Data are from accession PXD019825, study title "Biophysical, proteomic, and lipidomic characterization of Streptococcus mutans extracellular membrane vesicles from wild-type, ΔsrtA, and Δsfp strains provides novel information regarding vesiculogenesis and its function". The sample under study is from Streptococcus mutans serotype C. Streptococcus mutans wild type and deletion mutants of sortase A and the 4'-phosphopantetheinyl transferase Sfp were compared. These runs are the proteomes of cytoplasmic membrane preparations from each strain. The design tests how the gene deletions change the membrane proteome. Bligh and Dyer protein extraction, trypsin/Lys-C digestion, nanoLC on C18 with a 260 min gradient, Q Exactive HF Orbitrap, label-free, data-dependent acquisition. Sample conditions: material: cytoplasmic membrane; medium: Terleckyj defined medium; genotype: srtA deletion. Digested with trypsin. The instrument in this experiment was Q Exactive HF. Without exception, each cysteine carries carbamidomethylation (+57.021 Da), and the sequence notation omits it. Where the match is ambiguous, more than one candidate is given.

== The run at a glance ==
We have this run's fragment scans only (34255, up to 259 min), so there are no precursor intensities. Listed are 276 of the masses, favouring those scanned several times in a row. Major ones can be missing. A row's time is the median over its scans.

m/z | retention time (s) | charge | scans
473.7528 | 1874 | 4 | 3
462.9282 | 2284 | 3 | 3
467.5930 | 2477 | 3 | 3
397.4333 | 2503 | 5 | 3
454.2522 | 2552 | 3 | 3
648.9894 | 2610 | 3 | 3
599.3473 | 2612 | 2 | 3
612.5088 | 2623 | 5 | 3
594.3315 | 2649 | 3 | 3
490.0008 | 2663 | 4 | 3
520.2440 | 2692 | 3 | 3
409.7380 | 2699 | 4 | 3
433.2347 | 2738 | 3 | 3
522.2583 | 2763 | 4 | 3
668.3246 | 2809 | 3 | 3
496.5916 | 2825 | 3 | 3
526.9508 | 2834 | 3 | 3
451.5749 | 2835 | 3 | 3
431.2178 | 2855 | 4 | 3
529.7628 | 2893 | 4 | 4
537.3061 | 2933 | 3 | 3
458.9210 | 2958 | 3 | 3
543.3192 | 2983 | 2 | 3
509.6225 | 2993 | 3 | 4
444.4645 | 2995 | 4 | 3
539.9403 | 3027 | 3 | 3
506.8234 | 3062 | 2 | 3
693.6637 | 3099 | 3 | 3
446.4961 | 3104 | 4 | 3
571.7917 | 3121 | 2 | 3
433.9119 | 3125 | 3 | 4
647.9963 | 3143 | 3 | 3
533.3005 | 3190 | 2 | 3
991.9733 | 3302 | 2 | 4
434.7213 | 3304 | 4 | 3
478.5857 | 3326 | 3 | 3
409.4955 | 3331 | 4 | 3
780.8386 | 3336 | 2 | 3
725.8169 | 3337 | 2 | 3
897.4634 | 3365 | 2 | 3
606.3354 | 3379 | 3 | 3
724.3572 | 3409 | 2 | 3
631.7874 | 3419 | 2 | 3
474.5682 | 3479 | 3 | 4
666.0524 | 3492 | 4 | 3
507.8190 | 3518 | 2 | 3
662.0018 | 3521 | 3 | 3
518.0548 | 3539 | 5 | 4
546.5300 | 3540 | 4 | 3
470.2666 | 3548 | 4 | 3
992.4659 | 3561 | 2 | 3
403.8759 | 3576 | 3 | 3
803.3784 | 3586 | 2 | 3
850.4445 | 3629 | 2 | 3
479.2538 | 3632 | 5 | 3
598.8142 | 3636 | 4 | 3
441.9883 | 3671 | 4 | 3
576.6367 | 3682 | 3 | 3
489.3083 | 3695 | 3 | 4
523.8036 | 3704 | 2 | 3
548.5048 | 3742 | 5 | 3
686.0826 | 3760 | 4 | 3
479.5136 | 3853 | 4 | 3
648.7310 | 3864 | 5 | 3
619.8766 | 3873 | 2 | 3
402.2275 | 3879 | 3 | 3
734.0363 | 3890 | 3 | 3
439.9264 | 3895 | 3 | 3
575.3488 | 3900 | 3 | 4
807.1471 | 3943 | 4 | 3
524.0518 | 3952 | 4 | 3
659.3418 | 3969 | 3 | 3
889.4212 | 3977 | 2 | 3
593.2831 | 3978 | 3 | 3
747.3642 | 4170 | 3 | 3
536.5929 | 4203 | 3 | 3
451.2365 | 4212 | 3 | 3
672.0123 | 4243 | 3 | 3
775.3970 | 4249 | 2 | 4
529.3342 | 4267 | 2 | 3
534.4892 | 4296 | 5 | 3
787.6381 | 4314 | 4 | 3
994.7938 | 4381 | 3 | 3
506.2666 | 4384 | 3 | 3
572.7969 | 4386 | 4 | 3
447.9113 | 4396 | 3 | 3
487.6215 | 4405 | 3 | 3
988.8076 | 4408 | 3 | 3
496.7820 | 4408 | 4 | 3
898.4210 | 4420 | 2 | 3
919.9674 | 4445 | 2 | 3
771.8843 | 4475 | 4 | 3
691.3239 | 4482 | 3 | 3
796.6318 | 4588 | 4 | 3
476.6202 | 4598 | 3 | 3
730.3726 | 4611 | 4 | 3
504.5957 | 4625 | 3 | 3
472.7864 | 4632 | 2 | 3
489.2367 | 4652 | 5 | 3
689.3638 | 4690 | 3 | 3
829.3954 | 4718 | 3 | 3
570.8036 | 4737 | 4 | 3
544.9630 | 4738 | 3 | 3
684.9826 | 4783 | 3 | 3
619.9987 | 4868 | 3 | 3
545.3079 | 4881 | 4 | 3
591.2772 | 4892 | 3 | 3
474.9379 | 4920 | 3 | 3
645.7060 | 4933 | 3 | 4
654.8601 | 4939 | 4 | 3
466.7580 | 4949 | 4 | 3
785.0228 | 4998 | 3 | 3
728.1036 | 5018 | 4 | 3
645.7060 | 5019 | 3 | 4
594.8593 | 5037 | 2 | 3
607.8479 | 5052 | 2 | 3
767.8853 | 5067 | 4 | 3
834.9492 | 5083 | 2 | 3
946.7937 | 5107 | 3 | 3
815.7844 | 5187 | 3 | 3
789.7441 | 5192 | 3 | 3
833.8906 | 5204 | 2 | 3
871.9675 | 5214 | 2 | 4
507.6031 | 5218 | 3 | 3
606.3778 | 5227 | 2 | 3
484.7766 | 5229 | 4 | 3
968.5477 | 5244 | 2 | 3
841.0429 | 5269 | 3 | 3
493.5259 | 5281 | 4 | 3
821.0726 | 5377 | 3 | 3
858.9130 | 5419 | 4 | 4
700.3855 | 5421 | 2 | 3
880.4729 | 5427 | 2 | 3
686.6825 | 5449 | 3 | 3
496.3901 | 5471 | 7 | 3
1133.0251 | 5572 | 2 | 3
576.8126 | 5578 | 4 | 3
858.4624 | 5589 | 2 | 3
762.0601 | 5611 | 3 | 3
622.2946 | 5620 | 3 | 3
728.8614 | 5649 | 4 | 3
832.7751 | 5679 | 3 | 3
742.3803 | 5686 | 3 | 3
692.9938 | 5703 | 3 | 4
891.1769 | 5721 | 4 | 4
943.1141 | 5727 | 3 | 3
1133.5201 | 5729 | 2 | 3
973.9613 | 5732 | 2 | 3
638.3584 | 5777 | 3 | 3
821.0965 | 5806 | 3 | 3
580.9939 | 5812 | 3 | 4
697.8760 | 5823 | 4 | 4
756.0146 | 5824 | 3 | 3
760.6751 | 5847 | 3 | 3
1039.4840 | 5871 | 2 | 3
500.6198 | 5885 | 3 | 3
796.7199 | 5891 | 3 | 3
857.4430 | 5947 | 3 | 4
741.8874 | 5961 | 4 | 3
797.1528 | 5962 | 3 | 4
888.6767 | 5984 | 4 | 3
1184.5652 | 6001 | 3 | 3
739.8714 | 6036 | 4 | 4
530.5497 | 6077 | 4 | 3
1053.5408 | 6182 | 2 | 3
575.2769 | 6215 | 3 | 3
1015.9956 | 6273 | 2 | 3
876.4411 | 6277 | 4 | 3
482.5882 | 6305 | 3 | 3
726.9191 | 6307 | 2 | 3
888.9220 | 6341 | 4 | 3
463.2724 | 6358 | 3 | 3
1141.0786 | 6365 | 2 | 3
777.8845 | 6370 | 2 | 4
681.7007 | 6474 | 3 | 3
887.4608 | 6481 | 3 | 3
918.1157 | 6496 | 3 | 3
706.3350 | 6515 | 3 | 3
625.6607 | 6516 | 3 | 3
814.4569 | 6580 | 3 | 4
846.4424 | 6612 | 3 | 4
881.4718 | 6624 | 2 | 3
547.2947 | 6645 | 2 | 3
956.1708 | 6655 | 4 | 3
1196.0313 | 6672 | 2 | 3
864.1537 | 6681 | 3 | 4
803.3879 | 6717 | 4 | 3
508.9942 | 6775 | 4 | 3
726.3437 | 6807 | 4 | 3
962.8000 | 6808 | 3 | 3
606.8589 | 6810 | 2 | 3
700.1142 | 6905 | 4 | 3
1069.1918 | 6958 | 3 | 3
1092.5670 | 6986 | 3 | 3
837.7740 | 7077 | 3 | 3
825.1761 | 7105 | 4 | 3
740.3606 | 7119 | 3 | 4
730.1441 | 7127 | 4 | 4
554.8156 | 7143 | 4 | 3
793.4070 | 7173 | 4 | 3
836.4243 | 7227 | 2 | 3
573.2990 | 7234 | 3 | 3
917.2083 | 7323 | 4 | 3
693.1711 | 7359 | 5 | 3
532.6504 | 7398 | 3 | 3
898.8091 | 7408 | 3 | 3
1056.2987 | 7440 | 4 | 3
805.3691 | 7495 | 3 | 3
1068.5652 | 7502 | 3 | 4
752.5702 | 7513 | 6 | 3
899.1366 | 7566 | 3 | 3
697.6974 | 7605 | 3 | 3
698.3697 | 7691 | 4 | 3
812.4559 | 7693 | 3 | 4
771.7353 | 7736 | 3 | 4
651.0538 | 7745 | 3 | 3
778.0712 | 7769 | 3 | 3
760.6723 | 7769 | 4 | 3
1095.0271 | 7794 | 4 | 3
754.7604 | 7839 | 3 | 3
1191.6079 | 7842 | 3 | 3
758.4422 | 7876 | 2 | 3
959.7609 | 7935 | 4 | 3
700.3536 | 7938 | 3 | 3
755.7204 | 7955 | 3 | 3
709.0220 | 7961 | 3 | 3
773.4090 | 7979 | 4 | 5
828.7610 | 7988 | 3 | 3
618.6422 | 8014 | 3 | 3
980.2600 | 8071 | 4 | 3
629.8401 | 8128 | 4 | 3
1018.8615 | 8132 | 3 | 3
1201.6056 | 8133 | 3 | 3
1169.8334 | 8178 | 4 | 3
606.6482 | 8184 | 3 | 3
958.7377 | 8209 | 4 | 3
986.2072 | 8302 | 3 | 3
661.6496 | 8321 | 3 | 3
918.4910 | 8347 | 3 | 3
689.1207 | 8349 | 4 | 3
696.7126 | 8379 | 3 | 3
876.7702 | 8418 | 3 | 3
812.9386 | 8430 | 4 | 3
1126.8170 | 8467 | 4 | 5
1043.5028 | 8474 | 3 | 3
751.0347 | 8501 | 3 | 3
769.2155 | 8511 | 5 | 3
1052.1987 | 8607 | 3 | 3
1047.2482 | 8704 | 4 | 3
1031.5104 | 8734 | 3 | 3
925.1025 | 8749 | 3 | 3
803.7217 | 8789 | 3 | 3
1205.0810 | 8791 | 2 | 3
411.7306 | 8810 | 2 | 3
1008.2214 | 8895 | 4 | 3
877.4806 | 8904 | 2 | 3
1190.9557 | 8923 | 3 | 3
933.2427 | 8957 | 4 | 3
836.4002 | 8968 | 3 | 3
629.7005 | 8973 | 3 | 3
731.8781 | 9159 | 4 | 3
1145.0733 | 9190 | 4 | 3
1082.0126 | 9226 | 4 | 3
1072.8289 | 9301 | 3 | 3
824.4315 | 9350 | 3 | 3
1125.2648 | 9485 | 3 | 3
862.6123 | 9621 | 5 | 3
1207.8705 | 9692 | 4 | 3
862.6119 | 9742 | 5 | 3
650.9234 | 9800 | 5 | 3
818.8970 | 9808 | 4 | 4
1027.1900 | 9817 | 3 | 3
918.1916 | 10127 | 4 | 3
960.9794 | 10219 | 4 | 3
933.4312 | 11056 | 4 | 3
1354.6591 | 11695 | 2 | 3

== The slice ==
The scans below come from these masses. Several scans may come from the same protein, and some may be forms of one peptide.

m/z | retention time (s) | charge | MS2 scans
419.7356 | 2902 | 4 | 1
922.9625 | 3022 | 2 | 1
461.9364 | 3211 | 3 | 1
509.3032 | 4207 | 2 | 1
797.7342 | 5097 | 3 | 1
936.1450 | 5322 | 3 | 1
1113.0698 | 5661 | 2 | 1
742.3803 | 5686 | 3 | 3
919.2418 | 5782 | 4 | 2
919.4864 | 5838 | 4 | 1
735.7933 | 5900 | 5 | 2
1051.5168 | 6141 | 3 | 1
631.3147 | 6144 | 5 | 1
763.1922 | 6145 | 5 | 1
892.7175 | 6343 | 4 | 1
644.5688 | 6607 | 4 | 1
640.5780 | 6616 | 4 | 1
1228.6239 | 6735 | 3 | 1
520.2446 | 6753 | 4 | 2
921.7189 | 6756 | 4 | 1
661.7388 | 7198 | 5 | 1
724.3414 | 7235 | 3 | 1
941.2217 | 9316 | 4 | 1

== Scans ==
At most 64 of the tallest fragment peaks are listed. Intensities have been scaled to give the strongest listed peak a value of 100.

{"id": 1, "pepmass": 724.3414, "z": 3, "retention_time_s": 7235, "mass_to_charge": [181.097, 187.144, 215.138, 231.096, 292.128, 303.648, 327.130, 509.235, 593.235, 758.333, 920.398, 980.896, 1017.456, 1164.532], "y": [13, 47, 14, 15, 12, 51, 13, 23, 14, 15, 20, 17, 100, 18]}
Best hit: YQWDLTSIFPNDQTWEK
Posterior probability: 0.90
Source protein: Oligopeptidase (pepB, Q8DV61)
What each peak is:
y8	1017.456
internal LT-CO	187.144
y8++	509.235
y7	920.398
y9	1164.532
b4	593.235
internal LT	215.138
internal PND	327.130
b2	292.128

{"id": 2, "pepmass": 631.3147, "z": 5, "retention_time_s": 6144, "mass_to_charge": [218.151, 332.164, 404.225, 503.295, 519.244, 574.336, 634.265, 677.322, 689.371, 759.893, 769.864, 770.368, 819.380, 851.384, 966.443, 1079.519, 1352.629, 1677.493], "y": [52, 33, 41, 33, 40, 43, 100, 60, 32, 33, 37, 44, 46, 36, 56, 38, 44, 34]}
Best hit: FKQVNAYATAPLFYSVGDTLFGKN(+0.98)GEDAK
Posterior probability: 0.90
Source protein: Maltose/maltodextrin ABC transporter, sugar-binding protein MalX (malX, Q8DT28)
What each peak is:
y6	634.265
y9	966.443
y2	218.151
y8	819.380
y15++ M+1	770.368
y13	1352.629
b3	404.225
y5	519.244
y10	1079.519
y15++	769.864
y16++	851.384
b4	503.295

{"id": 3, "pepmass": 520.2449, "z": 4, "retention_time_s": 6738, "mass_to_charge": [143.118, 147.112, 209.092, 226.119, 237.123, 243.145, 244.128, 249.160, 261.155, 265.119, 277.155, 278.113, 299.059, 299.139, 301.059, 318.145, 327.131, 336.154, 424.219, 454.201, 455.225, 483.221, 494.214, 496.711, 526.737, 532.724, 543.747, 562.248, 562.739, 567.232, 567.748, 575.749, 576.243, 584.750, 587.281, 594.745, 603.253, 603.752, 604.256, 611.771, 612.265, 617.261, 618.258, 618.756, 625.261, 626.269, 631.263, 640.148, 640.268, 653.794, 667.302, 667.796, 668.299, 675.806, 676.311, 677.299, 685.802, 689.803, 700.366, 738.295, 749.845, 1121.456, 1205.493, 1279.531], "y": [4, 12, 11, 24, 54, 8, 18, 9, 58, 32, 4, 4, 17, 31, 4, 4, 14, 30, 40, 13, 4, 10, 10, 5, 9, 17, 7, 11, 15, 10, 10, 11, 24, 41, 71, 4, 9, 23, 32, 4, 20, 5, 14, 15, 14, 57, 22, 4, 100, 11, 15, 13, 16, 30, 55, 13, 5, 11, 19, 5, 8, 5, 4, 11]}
Best hit: TYAFPFGIESQVLYYNK plus a calcium ion in place of two protons (+37.947 Da), site not determined
Posterior probability: 0.90
Source protein: Maltose/maltodextrin ABC transporter, sugar-binding protein MalX (malX, Q8DT28)
What each peak is:
y4	587.281
y2	261.155
y11++	676.311
a2	237.123
y3	424.219
b2	265.119
b3	336.154
y5	700.366
y2-NH3	244.128
y11-NH3++ M+1	668.299
y11-H2O++	667.302
y11-NH3++	667.796
y1	147.112
b11	1279.531
b4	483.221
y12++	749.845
y2-H2O	243.145
b3-H2O	318.145
a4	455.225

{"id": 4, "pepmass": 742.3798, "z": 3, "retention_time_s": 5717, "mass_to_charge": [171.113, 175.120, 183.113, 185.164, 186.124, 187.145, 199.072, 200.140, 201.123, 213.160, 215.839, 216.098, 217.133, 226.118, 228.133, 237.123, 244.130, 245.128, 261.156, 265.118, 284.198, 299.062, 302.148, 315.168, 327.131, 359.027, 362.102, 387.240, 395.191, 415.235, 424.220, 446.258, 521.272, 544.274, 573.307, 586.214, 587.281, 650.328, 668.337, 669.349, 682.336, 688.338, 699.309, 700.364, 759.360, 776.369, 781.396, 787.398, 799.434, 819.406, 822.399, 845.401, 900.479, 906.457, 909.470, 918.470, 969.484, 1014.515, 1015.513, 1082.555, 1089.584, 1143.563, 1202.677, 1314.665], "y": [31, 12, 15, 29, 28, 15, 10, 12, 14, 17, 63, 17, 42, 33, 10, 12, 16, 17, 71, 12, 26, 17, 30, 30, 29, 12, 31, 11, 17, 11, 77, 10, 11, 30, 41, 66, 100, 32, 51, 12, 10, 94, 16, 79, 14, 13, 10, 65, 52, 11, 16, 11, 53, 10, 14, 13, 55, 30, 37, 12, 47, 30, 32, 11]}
Against scan 3, the neutral mass is about 147.17 Da heavier. The peaks in common include scan 3's y2, y3, y4 and y5.
Best hit: GKTYAFPFGIESQVLYYNK
Posterior probability: 0.99
Source protein: Maltose/maltodextrin ABC transporter, sugar-binding protein MalX (malX, Q8DT28)
What each peak is:
y4	587.281
y5	700.364
y3	424.220
y2	261.156
b9	969.484
y6	799.434
b6	668.337
y8 M+1	1015.513
b6-H2O	650.328
internal PFG	302.148
internal PFGIE	544.274
y9	1143.563
internal SQV	315.168
y8	1014.515
b2	186.124
y2-NH3	244.130
b10	1082.555
b5	521.272
internal PFGI	415.235

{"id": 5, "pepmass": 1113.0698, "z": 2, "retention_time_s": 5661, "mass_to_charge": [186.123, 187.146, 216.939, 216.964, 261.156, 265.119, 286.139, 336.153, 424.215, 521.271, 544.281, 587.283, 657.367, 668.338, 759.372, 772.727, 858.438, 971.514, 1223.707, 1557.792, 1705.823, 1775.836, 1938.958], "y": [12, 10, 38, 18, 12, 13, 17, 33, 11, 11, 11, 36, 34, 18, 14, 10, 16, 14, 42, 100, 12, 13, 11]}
Same neutral mass as scan 4, in a different charge state. Shared peaks include that scan's b2, b5, b6, y2, y3 and y4.
Best hit: GKTYAFPFGIESQVLYYNK
Posterior probability: 0.90
Source protein: Maltose/maltodextrin ABC transporter, sugar-binding protein MalX (malX, Q8DT28)
What each peak is:
y13	1557.792
y4	587.283
internal TYA	336.153
b6	668.338
internal TY	265.119
y2	261.156
b2	186.123
y3	424.215
y16	1938.958
b5	521.271

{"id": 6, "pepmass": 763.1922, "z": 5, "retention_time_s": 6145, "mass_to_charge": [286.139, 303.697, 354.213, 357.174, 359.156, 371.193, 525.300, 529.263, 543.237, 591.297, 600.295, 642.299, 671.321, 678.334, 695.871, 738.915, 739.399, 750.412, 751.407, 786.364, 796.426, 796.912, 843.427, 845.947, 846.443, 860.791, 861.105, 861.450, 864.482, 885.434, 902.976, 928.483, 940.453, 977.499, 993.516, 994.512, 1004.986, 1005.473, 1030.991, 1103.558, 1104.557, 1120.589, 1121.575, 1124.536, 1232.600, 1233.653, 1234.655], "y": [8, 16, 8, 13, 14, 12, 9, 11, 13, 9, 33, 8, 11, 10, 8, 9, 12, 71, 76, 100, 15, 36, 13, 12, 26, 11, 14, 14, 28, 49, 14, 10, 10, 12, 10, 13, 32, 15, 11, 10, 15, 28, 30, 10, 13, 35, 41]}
Best hit: KDPSTAADVFSLPHDQLGQLVDSGVIQEIPQ(+0.98)KYSK
Posterior probability: 0.85
Source protein: Maltose/maltodextrin ABC transporter, sugar-binding protein MalX (malX, Q8DT28)
What each peak is:
b8	786.364
y6	751.407
b9	885.434
y10	1234.655
y14++	796.912
y22-NH3++	1233.653
b6	600.295
y9	1121.575
y7	864.482
y15++	846.443
y9-NH3	1104.557
internal TAAD	359.156
y16++	902.976
b12	1232.600
y8 M+1	994.512
internal DQL	357.174
internal PSTAAD	543.237
y13++	739.399
internal IQE	371.193
b5	529.263
y23+++	860.791
y8	993.516
y9-H2O	1103.558
b18++	940.453
y4	525.300
internal PST	286.139
y12++	695.871

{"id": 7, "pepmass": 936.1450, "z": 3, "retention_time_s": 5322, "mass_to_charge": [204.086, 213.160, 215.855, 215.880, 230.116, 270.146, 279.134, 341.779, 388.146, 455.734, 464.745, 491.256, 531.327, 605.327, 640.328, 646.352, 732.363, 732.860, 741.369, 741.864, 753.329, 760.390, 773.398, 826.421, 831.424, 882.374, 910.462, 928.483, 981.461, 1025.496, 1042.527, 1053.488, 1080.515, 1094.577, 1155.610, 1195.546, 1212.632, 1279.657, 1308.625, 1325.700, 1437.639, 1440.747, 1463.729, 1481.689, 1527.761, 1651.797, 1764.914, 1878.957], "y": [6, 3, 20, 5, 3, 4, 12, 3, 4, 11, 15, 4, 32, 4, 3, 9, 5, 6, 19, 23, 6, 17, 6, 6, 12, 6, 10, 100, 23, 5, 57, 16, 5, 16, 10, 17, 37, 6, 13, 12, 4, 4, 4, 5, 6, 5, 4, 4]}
Best hit: SSLKDIEHAINASDIGINPANDGSVIR
Posterior probability: 0.99
Source protein: Ribosome-recycling factor (frr, Q8DSY2)
What each peak is:
y9	928.483
y10	1042.527
y12	1212.632
y5	531.327
b14++ M+1	741.864
b14++	741.369
y7	760.390
b10	1094.577
y9++	464.745
y8	831.424
y13	1325.700
b8++	455.734
b8	910.462
y11	1155.610
y6	646.352
b16++	826.421
b12	1279.657
b14-NH3++	732.860
b7	773.398
y15	1527.761
b14-H2O++	732.363
b16	1651.797
y10-NH3	1025.496
b9++	491.256
b14-H2O	1463.729
b18	1878.957
b3-H2O	270.146
y14	1440.747
internal NASD	388.146
b17	1764.914
b12++	640.328
internal VI	213.160
Probable second peptide in the scan: GM(+15.99)ETELDVVEGMQFDR (2+), giving y6 753.329, y7 882.374, y9 1080.515, y10 1195.546, y11 1308.625

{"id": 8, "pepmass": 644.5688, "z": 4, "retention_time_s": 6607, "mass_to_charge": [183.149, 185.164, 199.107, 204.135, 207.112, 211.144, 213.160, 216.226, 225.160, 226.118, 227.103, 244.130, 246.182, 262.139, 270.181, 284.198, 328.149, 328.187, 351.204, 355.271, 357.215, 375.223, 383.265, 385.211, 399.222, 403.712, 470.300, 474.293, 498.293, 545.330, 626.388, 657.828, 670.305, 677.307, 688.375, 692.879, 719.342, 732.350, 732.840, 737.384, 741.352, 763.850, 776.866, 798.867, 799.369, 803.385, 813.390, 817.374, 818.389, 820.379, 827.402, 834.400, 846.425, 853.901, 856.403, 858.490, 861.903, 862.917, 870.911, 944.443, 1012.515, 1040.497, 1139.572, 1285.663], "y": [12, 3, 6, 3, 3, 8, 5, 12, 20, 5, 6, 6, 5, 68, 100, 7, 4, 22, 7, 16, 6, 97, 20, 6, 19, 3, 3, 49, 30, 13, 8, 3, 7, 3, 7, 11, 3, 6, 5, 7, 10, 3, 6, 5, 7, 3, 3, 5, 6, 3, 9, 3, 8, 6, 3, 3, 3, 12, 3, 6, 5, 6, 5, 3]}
Best hit: FKQVNAYATAPLFYSVGDTLFGK with a calcium ion in place of two protons (+37.947 Da); the site is not settled
Posterior probability: 0.40
Source protein: Maltose/maltodextrin ABC transporter, sugar-binding protein MalX (malX, Q8DT28), if the peptide is right
What each peak is:
y16++	862.917
y13++	741.352
y15++	827.402
y3	351.204
b6	688.375
y14++	776.866
y17++	944.443
y15-H2O++	818.389
y13-H2O++	732.350
y16-H2O++	853.901
y13-NH3++	732.840
y2	204.135
b7-NH3	834.400
y8-H2O	856.403

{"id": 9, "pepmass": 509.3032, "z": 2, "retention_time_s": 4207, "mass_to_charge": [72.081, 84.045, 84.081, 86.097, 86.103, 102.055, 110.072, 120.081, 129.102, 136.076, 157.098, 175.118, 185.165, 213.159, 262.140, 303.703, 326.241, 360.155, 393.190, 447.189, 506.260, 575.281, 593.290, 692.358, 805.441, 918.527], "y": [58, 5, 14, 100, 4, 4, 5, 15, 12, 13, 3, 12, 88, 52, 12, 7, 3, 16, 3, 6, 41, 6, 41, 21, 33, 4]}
Best hit: VLLVSPFDK
Posterior probability: 0.99
Source protein: Ribosome-recycling factor (frr, Q8DSY2)
What each peak is:
imm L/I	86.097
a2	185.165
imm V	72.081
b2	213.159
y5	593.290
y4	506.260
y7	805.441
y6	692.358
internal PFD	360.155
imm F	120.081
imm K-NH3	84.081
y1-H2O	129.102
y2	262.140
y5-H2O	575.281
internal SPFD	447.189
y8	918.527
b3	326.241

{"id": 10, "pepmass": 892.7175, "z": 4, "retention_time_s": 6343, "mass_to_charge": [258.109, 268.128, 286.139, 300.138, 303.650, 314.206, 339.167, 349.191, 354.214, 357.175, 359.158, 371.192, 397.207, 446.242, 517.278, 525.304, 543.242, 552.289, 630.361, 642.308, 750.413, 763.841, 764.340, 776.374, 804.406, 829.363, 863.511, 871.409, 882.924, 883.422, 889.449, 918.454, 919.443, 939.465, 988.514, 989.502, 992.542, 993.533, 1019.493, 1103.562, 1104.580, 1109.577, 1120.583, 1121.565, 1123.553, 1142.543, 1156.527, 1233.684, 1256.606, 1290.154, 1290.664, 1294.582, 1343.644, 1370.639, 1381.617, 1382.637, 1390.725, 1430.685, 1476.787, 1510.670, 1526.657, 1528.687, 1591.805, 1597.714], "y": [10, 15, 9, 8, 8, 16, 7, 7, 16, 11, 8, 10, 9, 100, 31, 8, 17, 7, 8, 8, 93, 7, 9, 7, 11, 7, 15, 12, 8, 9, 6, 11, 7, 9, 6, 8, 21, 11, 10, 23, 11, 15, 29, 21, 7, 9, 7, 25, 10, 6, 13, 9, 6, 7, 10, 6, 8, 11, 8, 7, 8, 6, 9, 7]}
Best hit: PSTAADVFSLPHDQLGQLVDSGVIQEIPQKYSK
Posterior probability: 0.99
Source protein: Maltose/maltodextrin ABC transporter, sugar-binding protein MalX (malX, Q8DT28)
What each peak is:
y6	750.413
internal PQKY	517.278
y9	1120.583
y10	1233.684
y9-NH3	1103.562
y8	992.542
b6	543.242
internal PQK	354.214
b3-H2O	268.128
y7	863.511
y23++ M+1	1290.664
b4	357.175
internal QE	258.109
internal IQE	371.192
y3	397.207
b3	286.139
y14	1591.805
b17++ M+1	883.422
b18++	939.465
b7	642.308
y13	1476.787
b10	989.502
internal TAAD	359.158
y4	525.304
b17++	882.924
b4-H2O	339.167
y9-NH3++	552.289
y23++	1290.154

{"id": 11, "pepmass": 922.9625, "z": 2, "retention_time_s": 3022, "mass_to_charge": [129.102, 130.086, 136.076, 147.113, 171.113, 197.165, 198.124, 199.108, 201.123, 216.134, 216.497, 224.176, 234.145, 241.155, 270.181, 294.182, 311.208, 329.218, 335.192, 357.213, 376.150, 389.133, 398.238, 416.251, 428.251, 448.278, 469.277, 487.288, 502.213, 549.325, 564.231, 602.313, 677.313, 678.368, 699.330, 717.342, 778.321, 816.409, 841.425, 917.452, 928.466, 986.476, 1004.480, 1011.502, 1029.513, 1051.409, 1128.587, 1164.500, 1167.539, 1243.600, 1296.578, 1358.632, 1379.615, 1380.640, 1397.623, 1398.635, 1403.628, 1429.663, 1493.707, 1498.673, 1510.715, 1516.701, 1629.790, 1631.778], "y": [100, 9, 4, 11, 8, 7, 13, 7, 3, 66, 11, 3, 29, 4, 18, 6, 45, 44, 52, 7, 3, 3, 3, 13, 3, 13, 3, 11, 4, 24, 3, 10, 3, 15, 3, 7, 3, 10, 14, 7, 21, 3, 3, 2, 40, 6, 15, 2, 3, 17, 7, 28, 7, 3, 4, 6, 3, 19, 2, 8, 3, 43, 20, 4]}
Best hit: SKLSADDVTSYETITSK
Posterior probability: 0.99
Source protein: Maltose/maltodextrin ABC transporter, sugar-binding protein MalX (malX, Q8DT28)
What each peak is:
y1-H2O	129.102
b2	216.134
y3	335.192
b3-H2O	311.208
b3	329.218
y14	1516.701
y9	1029.513
y2	234.145
y12	1358.632
y5	549.325
y8	928.466
y15	1629.790
y13	1429.663
y11	1243.600
y6	678.368
y10	1128.587
y7	841.425
b2-H2O	198.124
y4	448.278
b4	416.251
y1	147.113
b5	487.288
b8	816.409
b6	602.313
y1-NH3	130.086
y14-H2O	1498.673
b7	717.342
b2-NH3	199.108
b12	1296.578
b9	917.452
b13-H2O	1379.615
b13 M+1	1398.635
imm Y	136.076
b13	1397.623
internal SADD	389.133
b13++	699.330
b10	1004.480
internal LS	201.123
b14	1510.715
b10-H2O	986.476
b11	1167.539
b13-NH3	1380.640
b5-H2O	469.277
b4-H2O	398.238
b14-NH3	1493.707
y9-H2O	1011.502

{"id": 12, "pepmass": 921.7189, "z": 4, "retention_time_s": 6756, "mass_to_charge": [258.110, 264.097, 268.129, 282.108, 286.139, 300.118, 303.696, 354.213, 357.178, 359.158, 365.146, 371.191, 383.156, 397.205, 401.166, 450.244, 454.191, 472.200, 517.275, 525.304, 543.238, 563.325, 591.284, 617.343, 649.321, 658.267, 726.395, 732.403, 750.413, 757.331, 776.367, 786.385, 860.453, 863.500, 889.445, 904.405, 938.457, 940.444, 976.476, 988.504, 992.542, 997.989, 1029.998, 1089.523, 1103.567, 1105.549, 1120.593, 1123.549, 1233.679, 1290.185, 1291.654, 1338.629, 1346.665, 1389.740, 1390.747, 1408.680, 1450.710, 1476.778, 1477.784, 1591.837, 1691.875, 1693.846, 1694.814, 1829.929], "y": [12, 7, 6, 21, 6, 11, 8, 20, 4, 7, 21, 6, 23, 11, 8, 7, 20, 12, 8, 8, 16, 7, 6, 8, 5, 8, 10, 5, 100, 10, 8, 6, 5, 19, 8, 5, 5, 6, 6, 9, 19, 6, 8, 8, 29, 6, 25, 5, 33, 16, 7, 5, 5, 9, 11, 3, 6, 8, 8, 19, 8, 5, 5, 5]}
Best hit: DPSTAADVFSLPHDQLGQLVDSGVIQEIPQKYSK via the M+1 peak
Posterior probability: 0.90
Source protein: Maltose/maltodextrin ABC transporter, sugar-binding protein MalX (malX, Q8DT28)
What each peak is:
y6	750.413
y10	1233.679
y9-NH3	1103.567
y9	1120.593
b4-H2O	383.156
b3-H2O	282.108
b5-H2O	454.191
internal PQK	354.213
y14	1591.837
y7	863.500
y8	992.542
y23++	1290.185
b6	543.238
internal QE	258.110
b5	472.200
y3	397.205
b3	300.118
b8	757.331
y13 M+1	1477.784
b7	658.267
internal PQKY	517.275
y4	525.304
b4	401.166
y13	1476.778
y10++	617.343
internal TAAD	359.158
b18++	940.444
internal PST-H2O	268.129
internal IQE	371.191
internal PST	286.139
internal PHDQL	591.284
y23+++	860.453
y6-H2O	732.403
b16	1694.814
b13	1338.629
b9	904.405
internal DQL	357.178

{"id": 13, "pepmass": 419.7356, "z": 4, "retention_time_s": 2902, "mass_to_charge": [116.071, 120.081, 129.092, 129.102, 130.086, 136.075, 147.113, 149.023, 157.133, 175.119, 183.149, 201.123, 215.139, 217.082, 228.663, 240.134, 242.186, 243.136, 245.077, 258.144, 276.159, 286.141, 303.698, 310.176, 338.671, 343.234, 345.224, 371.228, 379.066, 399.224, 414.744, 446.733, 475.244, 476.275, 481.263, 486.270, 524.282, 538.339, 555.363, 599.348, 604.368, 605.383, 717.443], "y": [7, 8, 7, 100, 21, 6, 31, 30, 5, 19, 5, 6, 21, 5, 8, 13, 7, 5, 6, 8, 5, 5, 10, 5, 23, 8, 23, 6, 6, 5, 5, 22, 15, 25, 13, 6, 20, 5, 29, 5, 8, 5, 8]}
Best hit: IKEITEDELKSLEK via the M+1 peak
Posterior probability: 0.99
Source protein: Ribosome-recycling factor (frr, Q8DSY2)
What each peak is:
y1-H2O	129.102
y1	147.113
y4	476.275
y1-NH3	130.086
y8++	481.263
a3	343.234
y2-H2O	258.144
y6	717.443
y5	604.368
b2	242.186
b3	371.228
y2	276.159
y7-H2O++	414.744

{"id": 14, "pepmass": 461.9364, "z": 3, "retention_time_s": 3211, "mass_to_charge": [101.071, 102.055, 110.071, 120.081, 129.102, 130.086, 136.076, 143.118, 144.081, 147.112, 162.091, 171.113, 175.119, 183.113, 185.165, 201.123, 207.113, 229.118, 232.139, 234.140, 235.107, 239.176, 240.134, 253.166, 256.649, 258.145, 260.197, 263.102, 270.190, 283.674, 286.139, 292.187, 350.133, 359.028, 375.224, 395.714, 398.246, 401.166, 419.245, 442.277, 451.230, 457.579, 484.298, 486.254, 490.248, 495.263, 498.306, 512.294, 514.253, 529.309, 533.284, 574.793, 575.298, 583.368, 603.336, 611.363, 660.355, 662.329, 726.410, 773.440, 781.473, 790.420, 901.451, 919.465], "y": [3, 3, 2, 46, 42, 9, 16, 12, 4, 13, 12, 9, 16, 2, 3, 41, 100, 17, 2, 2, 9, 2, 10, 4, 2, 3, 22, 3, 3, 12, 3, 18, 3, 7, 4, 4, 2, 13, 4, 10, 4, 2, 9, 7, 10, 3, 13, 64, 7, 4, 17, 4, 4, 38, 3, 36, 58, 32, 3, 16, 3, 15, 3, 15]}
Best hit: LRQNVLGLDDLK
Posterior probability: 0.99
Source protein: Oligopeptidase (pepB, Q8DV61)
What each peak is:
b4	512.294
y6	660.355
y1-H2O	129.102
a5	583.368
b5	611.363
y2	260.197
y7	773.440
y1	147.112
internal GLDD	401.166
y4	490.248
a4	484.298
y1-NH3	130.086
y3	375.224
b2-NH3	253.166
b4-NH3	495.263
internal GLD	286.139
y5	603.336
imm Q	101.071
b2	270.190
b7	781.473
b3	398.246
b4++	256.649

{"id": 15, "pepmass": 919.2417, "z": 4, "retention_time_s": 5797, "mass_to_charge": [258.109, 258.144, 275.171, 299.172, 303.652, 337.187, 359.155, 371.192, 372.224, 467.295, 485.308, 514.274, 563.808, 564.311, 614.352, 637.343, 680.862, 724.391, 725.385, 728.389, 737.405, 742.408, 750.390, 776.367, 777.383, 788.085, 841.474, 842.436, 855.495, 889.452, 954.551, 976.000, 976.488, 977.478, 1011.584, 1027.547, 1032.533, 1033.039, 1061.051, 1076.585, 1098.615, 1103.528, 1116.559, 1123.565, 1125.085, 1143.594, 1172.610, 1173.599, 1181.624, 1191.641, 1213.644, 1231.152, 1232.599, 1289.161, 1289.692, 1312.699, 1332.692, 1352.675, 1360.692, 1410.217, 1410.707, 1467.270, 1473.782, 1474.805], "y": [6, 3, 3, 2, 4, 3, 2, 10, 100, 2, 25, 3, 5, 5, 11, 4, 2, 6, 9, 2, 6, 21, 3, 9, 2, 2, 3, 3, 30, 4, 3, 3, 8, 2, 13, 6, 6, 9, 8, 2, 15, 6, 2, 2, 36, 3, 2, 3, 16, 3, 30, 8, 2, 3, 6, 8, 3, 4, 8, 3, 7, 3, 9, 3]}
Best hit: IKKDPSTAADVFSLPHDQLGQLVDSGVIQEIPQK
Posterior probability: 0.99
Source protein: Maltose/maltodextrin ABC transporter, sugar-binding protein MalX (malX, Q8DT28)
What each peak is:
y3	372.224
b21++	1125.085
y7	855.495
y11	1213.644
b4	485.308
y6	742.408
b22++	1181.624
y10	1098.615
y9	1011.584
y5	614.352
internal IQE	371.192
b19++ M+1	1033.039
b14	1473.782
y6-NH3	725.385
y12	1312.699
b23++	1231.152
b20++	1061.051
b27++ M+1	1410.707
b14++	737.405
internal QE	258.109
b10	1027.547
y6-H2O	724.391
b19++	1032.533
b11++ M+1	564.311
b11++	563.808
b12++	637.343
b10++	514.274
b18++	976.000
y8	954.551
y2-NH3	258.144
b21+++	750.390
y2	275.171
b8	841.474
b27++	1410.217
b21-NH3++	1116.559
internal TAAD	359.155
b22-H2O++	1172.610
b13++	680.862
b22+++	788.085
b4-H2O	467.295
b14-H2O++	728.389
internal QLG	299.172

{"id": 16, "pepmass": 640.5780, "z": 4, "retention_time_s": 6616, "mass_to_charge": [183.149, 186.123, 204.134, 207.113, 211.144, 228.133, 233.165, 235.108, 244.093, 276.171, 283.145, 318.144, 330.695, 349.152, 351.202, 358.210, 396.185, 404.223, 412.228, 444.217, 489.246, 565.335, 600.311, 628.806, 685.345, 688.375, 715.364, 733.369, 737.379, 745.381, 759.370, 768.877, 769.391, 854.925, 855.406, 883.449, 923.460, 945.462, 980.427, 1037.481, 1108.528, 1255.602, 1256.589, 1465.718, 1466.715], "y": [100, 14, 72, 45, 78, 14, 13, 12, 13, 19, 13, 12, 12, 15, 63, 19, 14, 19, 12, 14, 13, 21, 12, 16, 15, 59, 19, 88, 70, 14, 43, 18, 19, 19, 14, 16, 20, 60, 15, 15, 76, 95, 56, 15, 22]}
Best hit: FKQVNAYATAPLFYSVGDTLFGK, carrying a sodium ion in place of a proton (+21.982 Da) at an undetermined site
Posterior probability: 0.90
Source protein: Maltose/maltodextrin ABC transporter, sugar-binding protein MalX (malX, Q8DT28)
What each peak is:
internal PL-CO	183.149
y11	1255.602
y13++	733.369
internal PL	211.144
y10	1108.528
y2	204.134
y3	351.202
y9	945.462
b6	688.375
internal AY-CO	207.113
y7	759.370
y13 M+1	1466.715
y5	565.335
internal PLF	358.210
b2	276.171
y16++	854.925
b3	404.223
y14++	768.877
internal NAY	349.152
y13	1465.718
internal QV	228.133
y2-H2O	186.123
internal AY	235.108
b5-NH3	600.311

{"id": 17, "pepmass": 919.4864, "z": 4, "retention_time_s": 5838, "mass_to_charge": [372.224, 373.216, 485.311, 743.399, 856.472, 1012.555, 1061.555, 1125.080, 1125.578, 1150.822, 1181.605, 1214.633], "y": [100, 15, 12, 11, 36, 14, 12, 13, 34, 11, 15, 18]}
Against scan 15, the neutral mass is about 0.98 Da heavier. Recurring here: scan 15's b4, b21++, b22++ and y3. Moved by the same mass: that scan's y6 to 743.399, y7 to 856.472, y9 to 1012.555, y11 to 1214.633.
Best hit: IKKDPSTAADVFSLPHDQLGQLVDSGVIQ(+0.98)EIPQK
Posterior probability: 0.55
Source protein: Maltose/maltodextrin ABC transporter, sugar-binding protein MalX (malX, Q8DT28), if the peptide is right
What each peak is:
y3	372.224
y7	856.472
b21++ M+1	1125.578
y11	1214.633
b22++	1181.605
y9	1012.555
b21++	1125.080
b4	485.311
y6	743.399

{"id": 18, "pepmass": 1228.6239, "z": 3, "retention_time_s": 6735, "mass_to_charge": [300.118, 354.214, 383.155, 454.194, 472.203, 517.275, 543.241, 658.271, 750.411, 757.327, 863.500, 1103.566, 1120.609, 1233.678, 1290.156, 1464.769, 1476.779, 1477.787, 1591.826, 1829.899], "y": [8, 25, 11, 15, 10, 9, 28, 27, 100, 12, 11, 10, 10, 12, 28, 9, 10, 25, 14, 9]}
Best hit: DPSTAADVFSLPHDQLGQLVDSGVIQEIPQKYSK via the M+1 peak
Posterior probability: 0.90
Source protein: Maltose/maltodextrin ABC transporter, sugar-binding protein MalX (malX, Q8DT28)
What each peak is:
y6	750.411
y23++	1290.156
b6	543.241
b7	658.271
y13 M+1	1477.787
internal PQK	354.214
b5-H2O	454.194
y14	1591.826
y10	1233.678
b8	757.327
b4-H2O	383.155
y7	863.500
y9	1120.609
y13	1476.779
y9-NH3	1103.566
b5	472.203
internal PQKY	517.275
b3	300.118

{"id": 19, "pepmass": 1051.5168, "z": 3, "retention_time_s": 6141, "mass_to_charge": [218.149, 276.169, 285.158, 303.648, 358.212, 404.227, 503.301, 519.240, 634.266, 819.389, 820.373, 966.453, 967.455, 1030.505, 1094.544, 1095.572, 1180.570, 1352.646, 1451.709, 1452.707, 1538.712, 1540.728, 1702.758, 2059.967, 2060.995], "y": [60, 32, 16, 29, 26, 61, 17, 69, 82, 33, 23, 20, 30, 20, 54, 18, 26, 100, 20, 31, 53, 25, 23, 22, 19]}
Same neutral mass as scan 2, in a different charge state and at about the same time. The peaks in common include that scan's b3, b4, y2, y5, y6, y8, y9 and y13.
Best hit: FKQVNAYATAPLFYSVGDTLFGKN(+0.98)GEDAK
Posterior probability: 0.90
Source protein: Maltose/maltodextrin ABC transporter, sugar-binding protein MalX (malX, Q8DT28)
What each peak is:
y13	1352.646
y6	634.266
y5	519.240
b3	404.227
y2	218.149
b10	1094.544
y15	1538.712
y8	819.389
b2	276.169
y14 M+1	1452.707
y11	1180.570
internal PLF	358.212
y14	1451.709
y9	966.453
b4	503.301

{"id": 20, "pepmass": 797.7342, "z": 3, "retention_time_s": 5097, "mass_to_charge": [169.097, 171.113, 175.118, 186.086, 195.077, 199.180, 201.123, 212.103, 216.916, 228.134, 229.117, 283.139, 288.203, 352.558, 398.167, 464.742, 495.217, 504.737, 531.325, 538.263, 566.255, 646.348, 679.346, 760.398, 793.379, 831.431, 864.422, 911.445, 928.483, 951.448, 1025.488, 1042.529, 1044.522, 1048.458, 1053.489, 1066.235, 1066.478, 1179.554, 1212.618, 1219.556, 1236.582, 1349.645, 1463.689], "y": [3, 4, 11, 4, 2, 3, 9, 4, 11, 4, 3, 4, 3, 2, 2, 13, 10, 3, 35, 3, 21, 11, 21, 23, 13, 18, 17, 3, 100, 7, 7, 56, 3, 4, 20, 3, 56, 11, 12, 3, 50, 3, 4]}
Compared with scan 7, the neutral mass is about 415.23 Da lighter. The peaks in common include that scan's y5, y6, y7, y8, y9, y9++, y10 and y12. Moved by the same mass: scan 7's b8 to 495.217 (b4 here), b10 to 679.346 (b6 here), b12 to 864.422 (b8 here), b16 to 1236.582 (b12 here).
Best hit: DIEHAINASDIGINPANDGSVIR
Posterior probability: 0.99
Source protein: Ribosome-recycling factor (frr, Q8DSY2)
What each peak is:
y9	928.483
b10	1066.478
y10	1042.529
b12	1236.582
y5	531.325
y7	760.398
b5	566.255
b6	679.346
y8	831.431
b8	864.422
y9++	464.742
b7	793.379
y12	1212.618
b11	1179.554
y1	175.118
y6	646.348
b4	495.217
a2	201.123
y10-NH3	1025.488
b9	951.448
internal IG	171.113
internal NP	212.103
internal IN	228.134
internal NPA	283.139
b14	1463.689
b10-H2O	1048.458
internal NA	186.086
internal PA	169.097
b12-NH3	1219.556
y2	288.203
y9-NH3	911.445
b2	229.117
b13	1349.645
a5	538.263
internal PAND	398.167

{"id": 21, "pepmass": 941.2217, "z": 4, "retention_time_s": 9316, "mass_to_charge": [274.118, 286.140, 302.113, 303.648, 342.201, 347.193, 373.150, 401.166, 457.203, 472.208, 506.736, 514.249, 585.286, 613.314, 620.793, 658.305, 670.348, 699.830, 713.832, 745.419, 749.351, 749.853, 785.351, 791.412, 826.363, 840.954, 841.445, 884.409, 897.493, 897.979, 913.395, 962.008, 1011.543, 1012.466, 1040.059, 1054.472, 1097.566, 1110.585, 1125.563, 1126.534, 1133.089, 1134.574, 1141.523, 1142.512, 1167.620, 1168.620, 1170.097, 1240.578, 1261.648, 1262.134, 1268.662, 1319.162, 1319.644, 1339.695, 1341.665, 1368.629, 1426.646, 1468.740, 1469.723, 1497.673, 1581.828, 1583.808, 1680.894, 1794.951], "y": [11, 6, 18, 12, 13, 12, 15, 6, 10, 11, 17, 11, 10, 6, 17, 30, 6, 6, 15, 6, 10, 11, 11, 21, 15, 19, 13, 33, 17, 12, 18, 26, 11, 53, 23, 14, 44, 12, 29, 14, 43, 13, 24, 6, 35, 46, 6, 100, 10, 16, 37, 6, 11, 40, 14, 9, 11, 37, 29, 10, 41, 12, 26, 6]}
Best hit: none found

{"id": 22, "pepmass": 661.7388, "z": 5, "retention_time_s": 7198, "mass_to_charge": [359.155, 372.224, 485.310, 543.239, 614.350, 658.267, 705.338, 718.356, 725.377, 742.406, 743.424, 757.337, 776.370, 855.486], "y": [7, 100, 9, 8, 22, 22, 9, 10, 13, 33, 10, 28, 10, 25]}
Relative to scan 15, this peptide measures about 369.28 Da lighter. Shared peaks include scan 15's y3, y5, y6 and y7. Shifted by that mass: that scan's b10 to 658.267 (b7 here).
Best hit: DPSTAADVFSLPHDQLGQLVDSGVIQEIPQK
Posterior probability: 0.90
Source protein: Maltose/maltodextrin ABC transporter, sugar-binding protein MalX (malX, Q8DT28)
What each peak is:
y3	372.224
y6	742.406
b8	757.337
y7	855.486
b7	658.267
y5	614.350
y6-NH3	725.377
y4	485.310
b6	543.239
internal TAAD	359.155

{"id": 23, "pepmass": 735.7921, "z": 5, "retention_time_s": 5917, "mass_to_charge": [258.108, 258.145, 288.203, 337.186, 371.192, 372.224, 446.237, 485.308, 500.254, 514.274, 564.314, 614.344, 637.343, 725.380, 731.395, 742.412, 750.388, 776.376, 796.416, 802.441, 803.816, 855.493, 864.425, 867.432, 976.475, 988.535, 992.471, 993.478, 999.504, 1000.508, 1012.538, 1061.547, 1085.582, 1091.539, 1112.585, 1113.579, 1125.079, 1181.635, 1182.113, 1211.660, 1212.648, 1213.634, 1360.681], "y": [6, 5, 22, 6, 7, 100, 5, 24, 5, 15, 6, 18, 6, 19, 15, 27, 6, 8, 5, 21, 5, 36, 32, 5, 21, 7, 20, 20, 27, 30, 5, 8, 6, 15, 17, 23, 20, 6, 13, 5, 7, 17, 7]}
Best hit: IKKDPSTAADVFSLPHDQLGQLVDSGVIQEIPQK via the M+1 peak
Posterior probability: 0.55
Other possibilities: IKKDPSTAADVFSLPHDQ(+0.98)LGQLVDSGVIQEIPQK, 0.25
The 1 Da shift has two readings: isotope or deamidation.
Source protein: Maltose/maltodextrin ABC transporter, sugar-binding protein MalX (malX, Q8DT28)
What each peak is (first sequence):
y3	372.224
y7	855.493
y6	742.412
b4	485.308
b21++	1125.079
y6-NH3	725.380
y5	614.344
y11	1213.634
b10++	514.274
internal IQE	371.192
b26++	1360.681
b21+++	750.388
internal QE	258.108
b22++	1181.635
b12++	637.343
y2-NH3	258.145

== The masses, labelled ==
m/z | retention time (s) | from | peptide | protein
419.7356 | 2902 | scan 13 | IKEITEDELKSLEK via the M+1 peak | frr
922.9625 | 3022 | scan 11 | SKLSADDVTSYETITSK | malX
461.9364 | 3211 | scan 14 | LRQNVLGLDDLK | pepB
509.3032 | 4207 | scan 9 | VLLVSPFDK | frr
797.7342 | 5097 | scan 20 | DIEHAINASDIGINPANDGSVIR | frr
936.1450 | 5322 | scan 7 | SSLKDIEHAINASDIGINPANDGSVIR | frr
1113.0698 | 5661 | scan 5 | GKTYAFPFGIESQVLYYNK | malX
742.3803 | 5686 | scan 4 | GKTYAFPFGIESQVLYYNK | malX
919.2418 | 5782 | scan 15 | IKKDPSTAADVFSLPHDQLGQLVDSGVIQEIPQK | malX
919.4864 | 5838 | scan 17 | IKKDPSTAADVFSLPHDQLGQLVDSGVIQ(+0.98)EIPQK (uncertain) | malX, if the peptide is right
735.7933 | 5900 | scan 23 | IKKDPSTAADVFSLPHDQLGQLVDSGVIQEIPQK via the M+1 peak (uncertain) | malX
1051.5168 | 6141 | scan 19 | FKQVNAYATAPLFYSVGDTLFGKN(+0.98)GEDAK | malX
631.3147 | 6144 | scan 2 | FKQVNAYATAPLFYSVGDTLFGKN(+0.98)GEDAK | malX
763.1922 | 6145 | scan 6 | KDPSTAADVFSLPHDQLGQLVDSGVIQEIPQ(+0.98)KYSK | malX
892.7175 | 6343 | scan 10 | PSTAADVFSLPHDQLGQLVDSGVIQEIPQKYSK | malX
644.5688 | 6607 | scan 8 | FKQVNAYATAPLFYSVGDTLFGK + a calcium ion in place of two protons (+37.947 Da) (site open) (only a guess) | malX, if the peptide is right
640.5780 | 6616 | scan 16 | FKQVNAYATAPLFYSVGDTLFGK, carrying a sodium ion in place of a proton (+21.982 Da) at an undetermined site | malX
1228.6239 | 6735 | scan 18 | DPSTAADVFSLPHDQLGQLVDSGVIQEIPQKYSK via the M+1 peak | malX
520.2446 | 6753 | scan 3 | TYAFPFGIESQVLYYNK plus a calcium ion in place of two protons (+37.947 Da), site not determined | malX
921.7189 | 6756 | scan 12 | DPSTAADVFSLPHDQLGQLVDSGVIQEIPQKYSK via the M+1 peak | malX
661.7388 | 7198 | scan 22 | DPSTAADVFSLPHDQLGQLVDSGVIQEIPQK | malX
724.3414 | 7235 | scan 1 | YQWDLTSIFPNDQTWEK | pepB
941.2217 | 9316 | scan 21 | not assigned | -

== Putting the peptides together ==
- Scans 1 and 14: 2 peptides of Oligopeptidase (pepB, Q8DV61). These scans cover residues 12-28 and 287-298 of its 599 residues.
- Scans 2, 3, 4, 5, 6, 10, 11, 12, 15, 16, 18, 19, 22 and 23: 10 peptides of Maltose/maltodextrin ABC transporter, sugar-binding protein MalX (malX, Q8DT28). These scans cover residues 80-116, 134-169 and 176-204 of its 415 residues. Scans 8 and 17 may belong here too.
- Scans 7, 9, 13 and 20: 4 peptides of Ribosome-recycling factor (frr, Q8DSY2). These scans cover residues 64-99 and 145-158 of its 185 residues.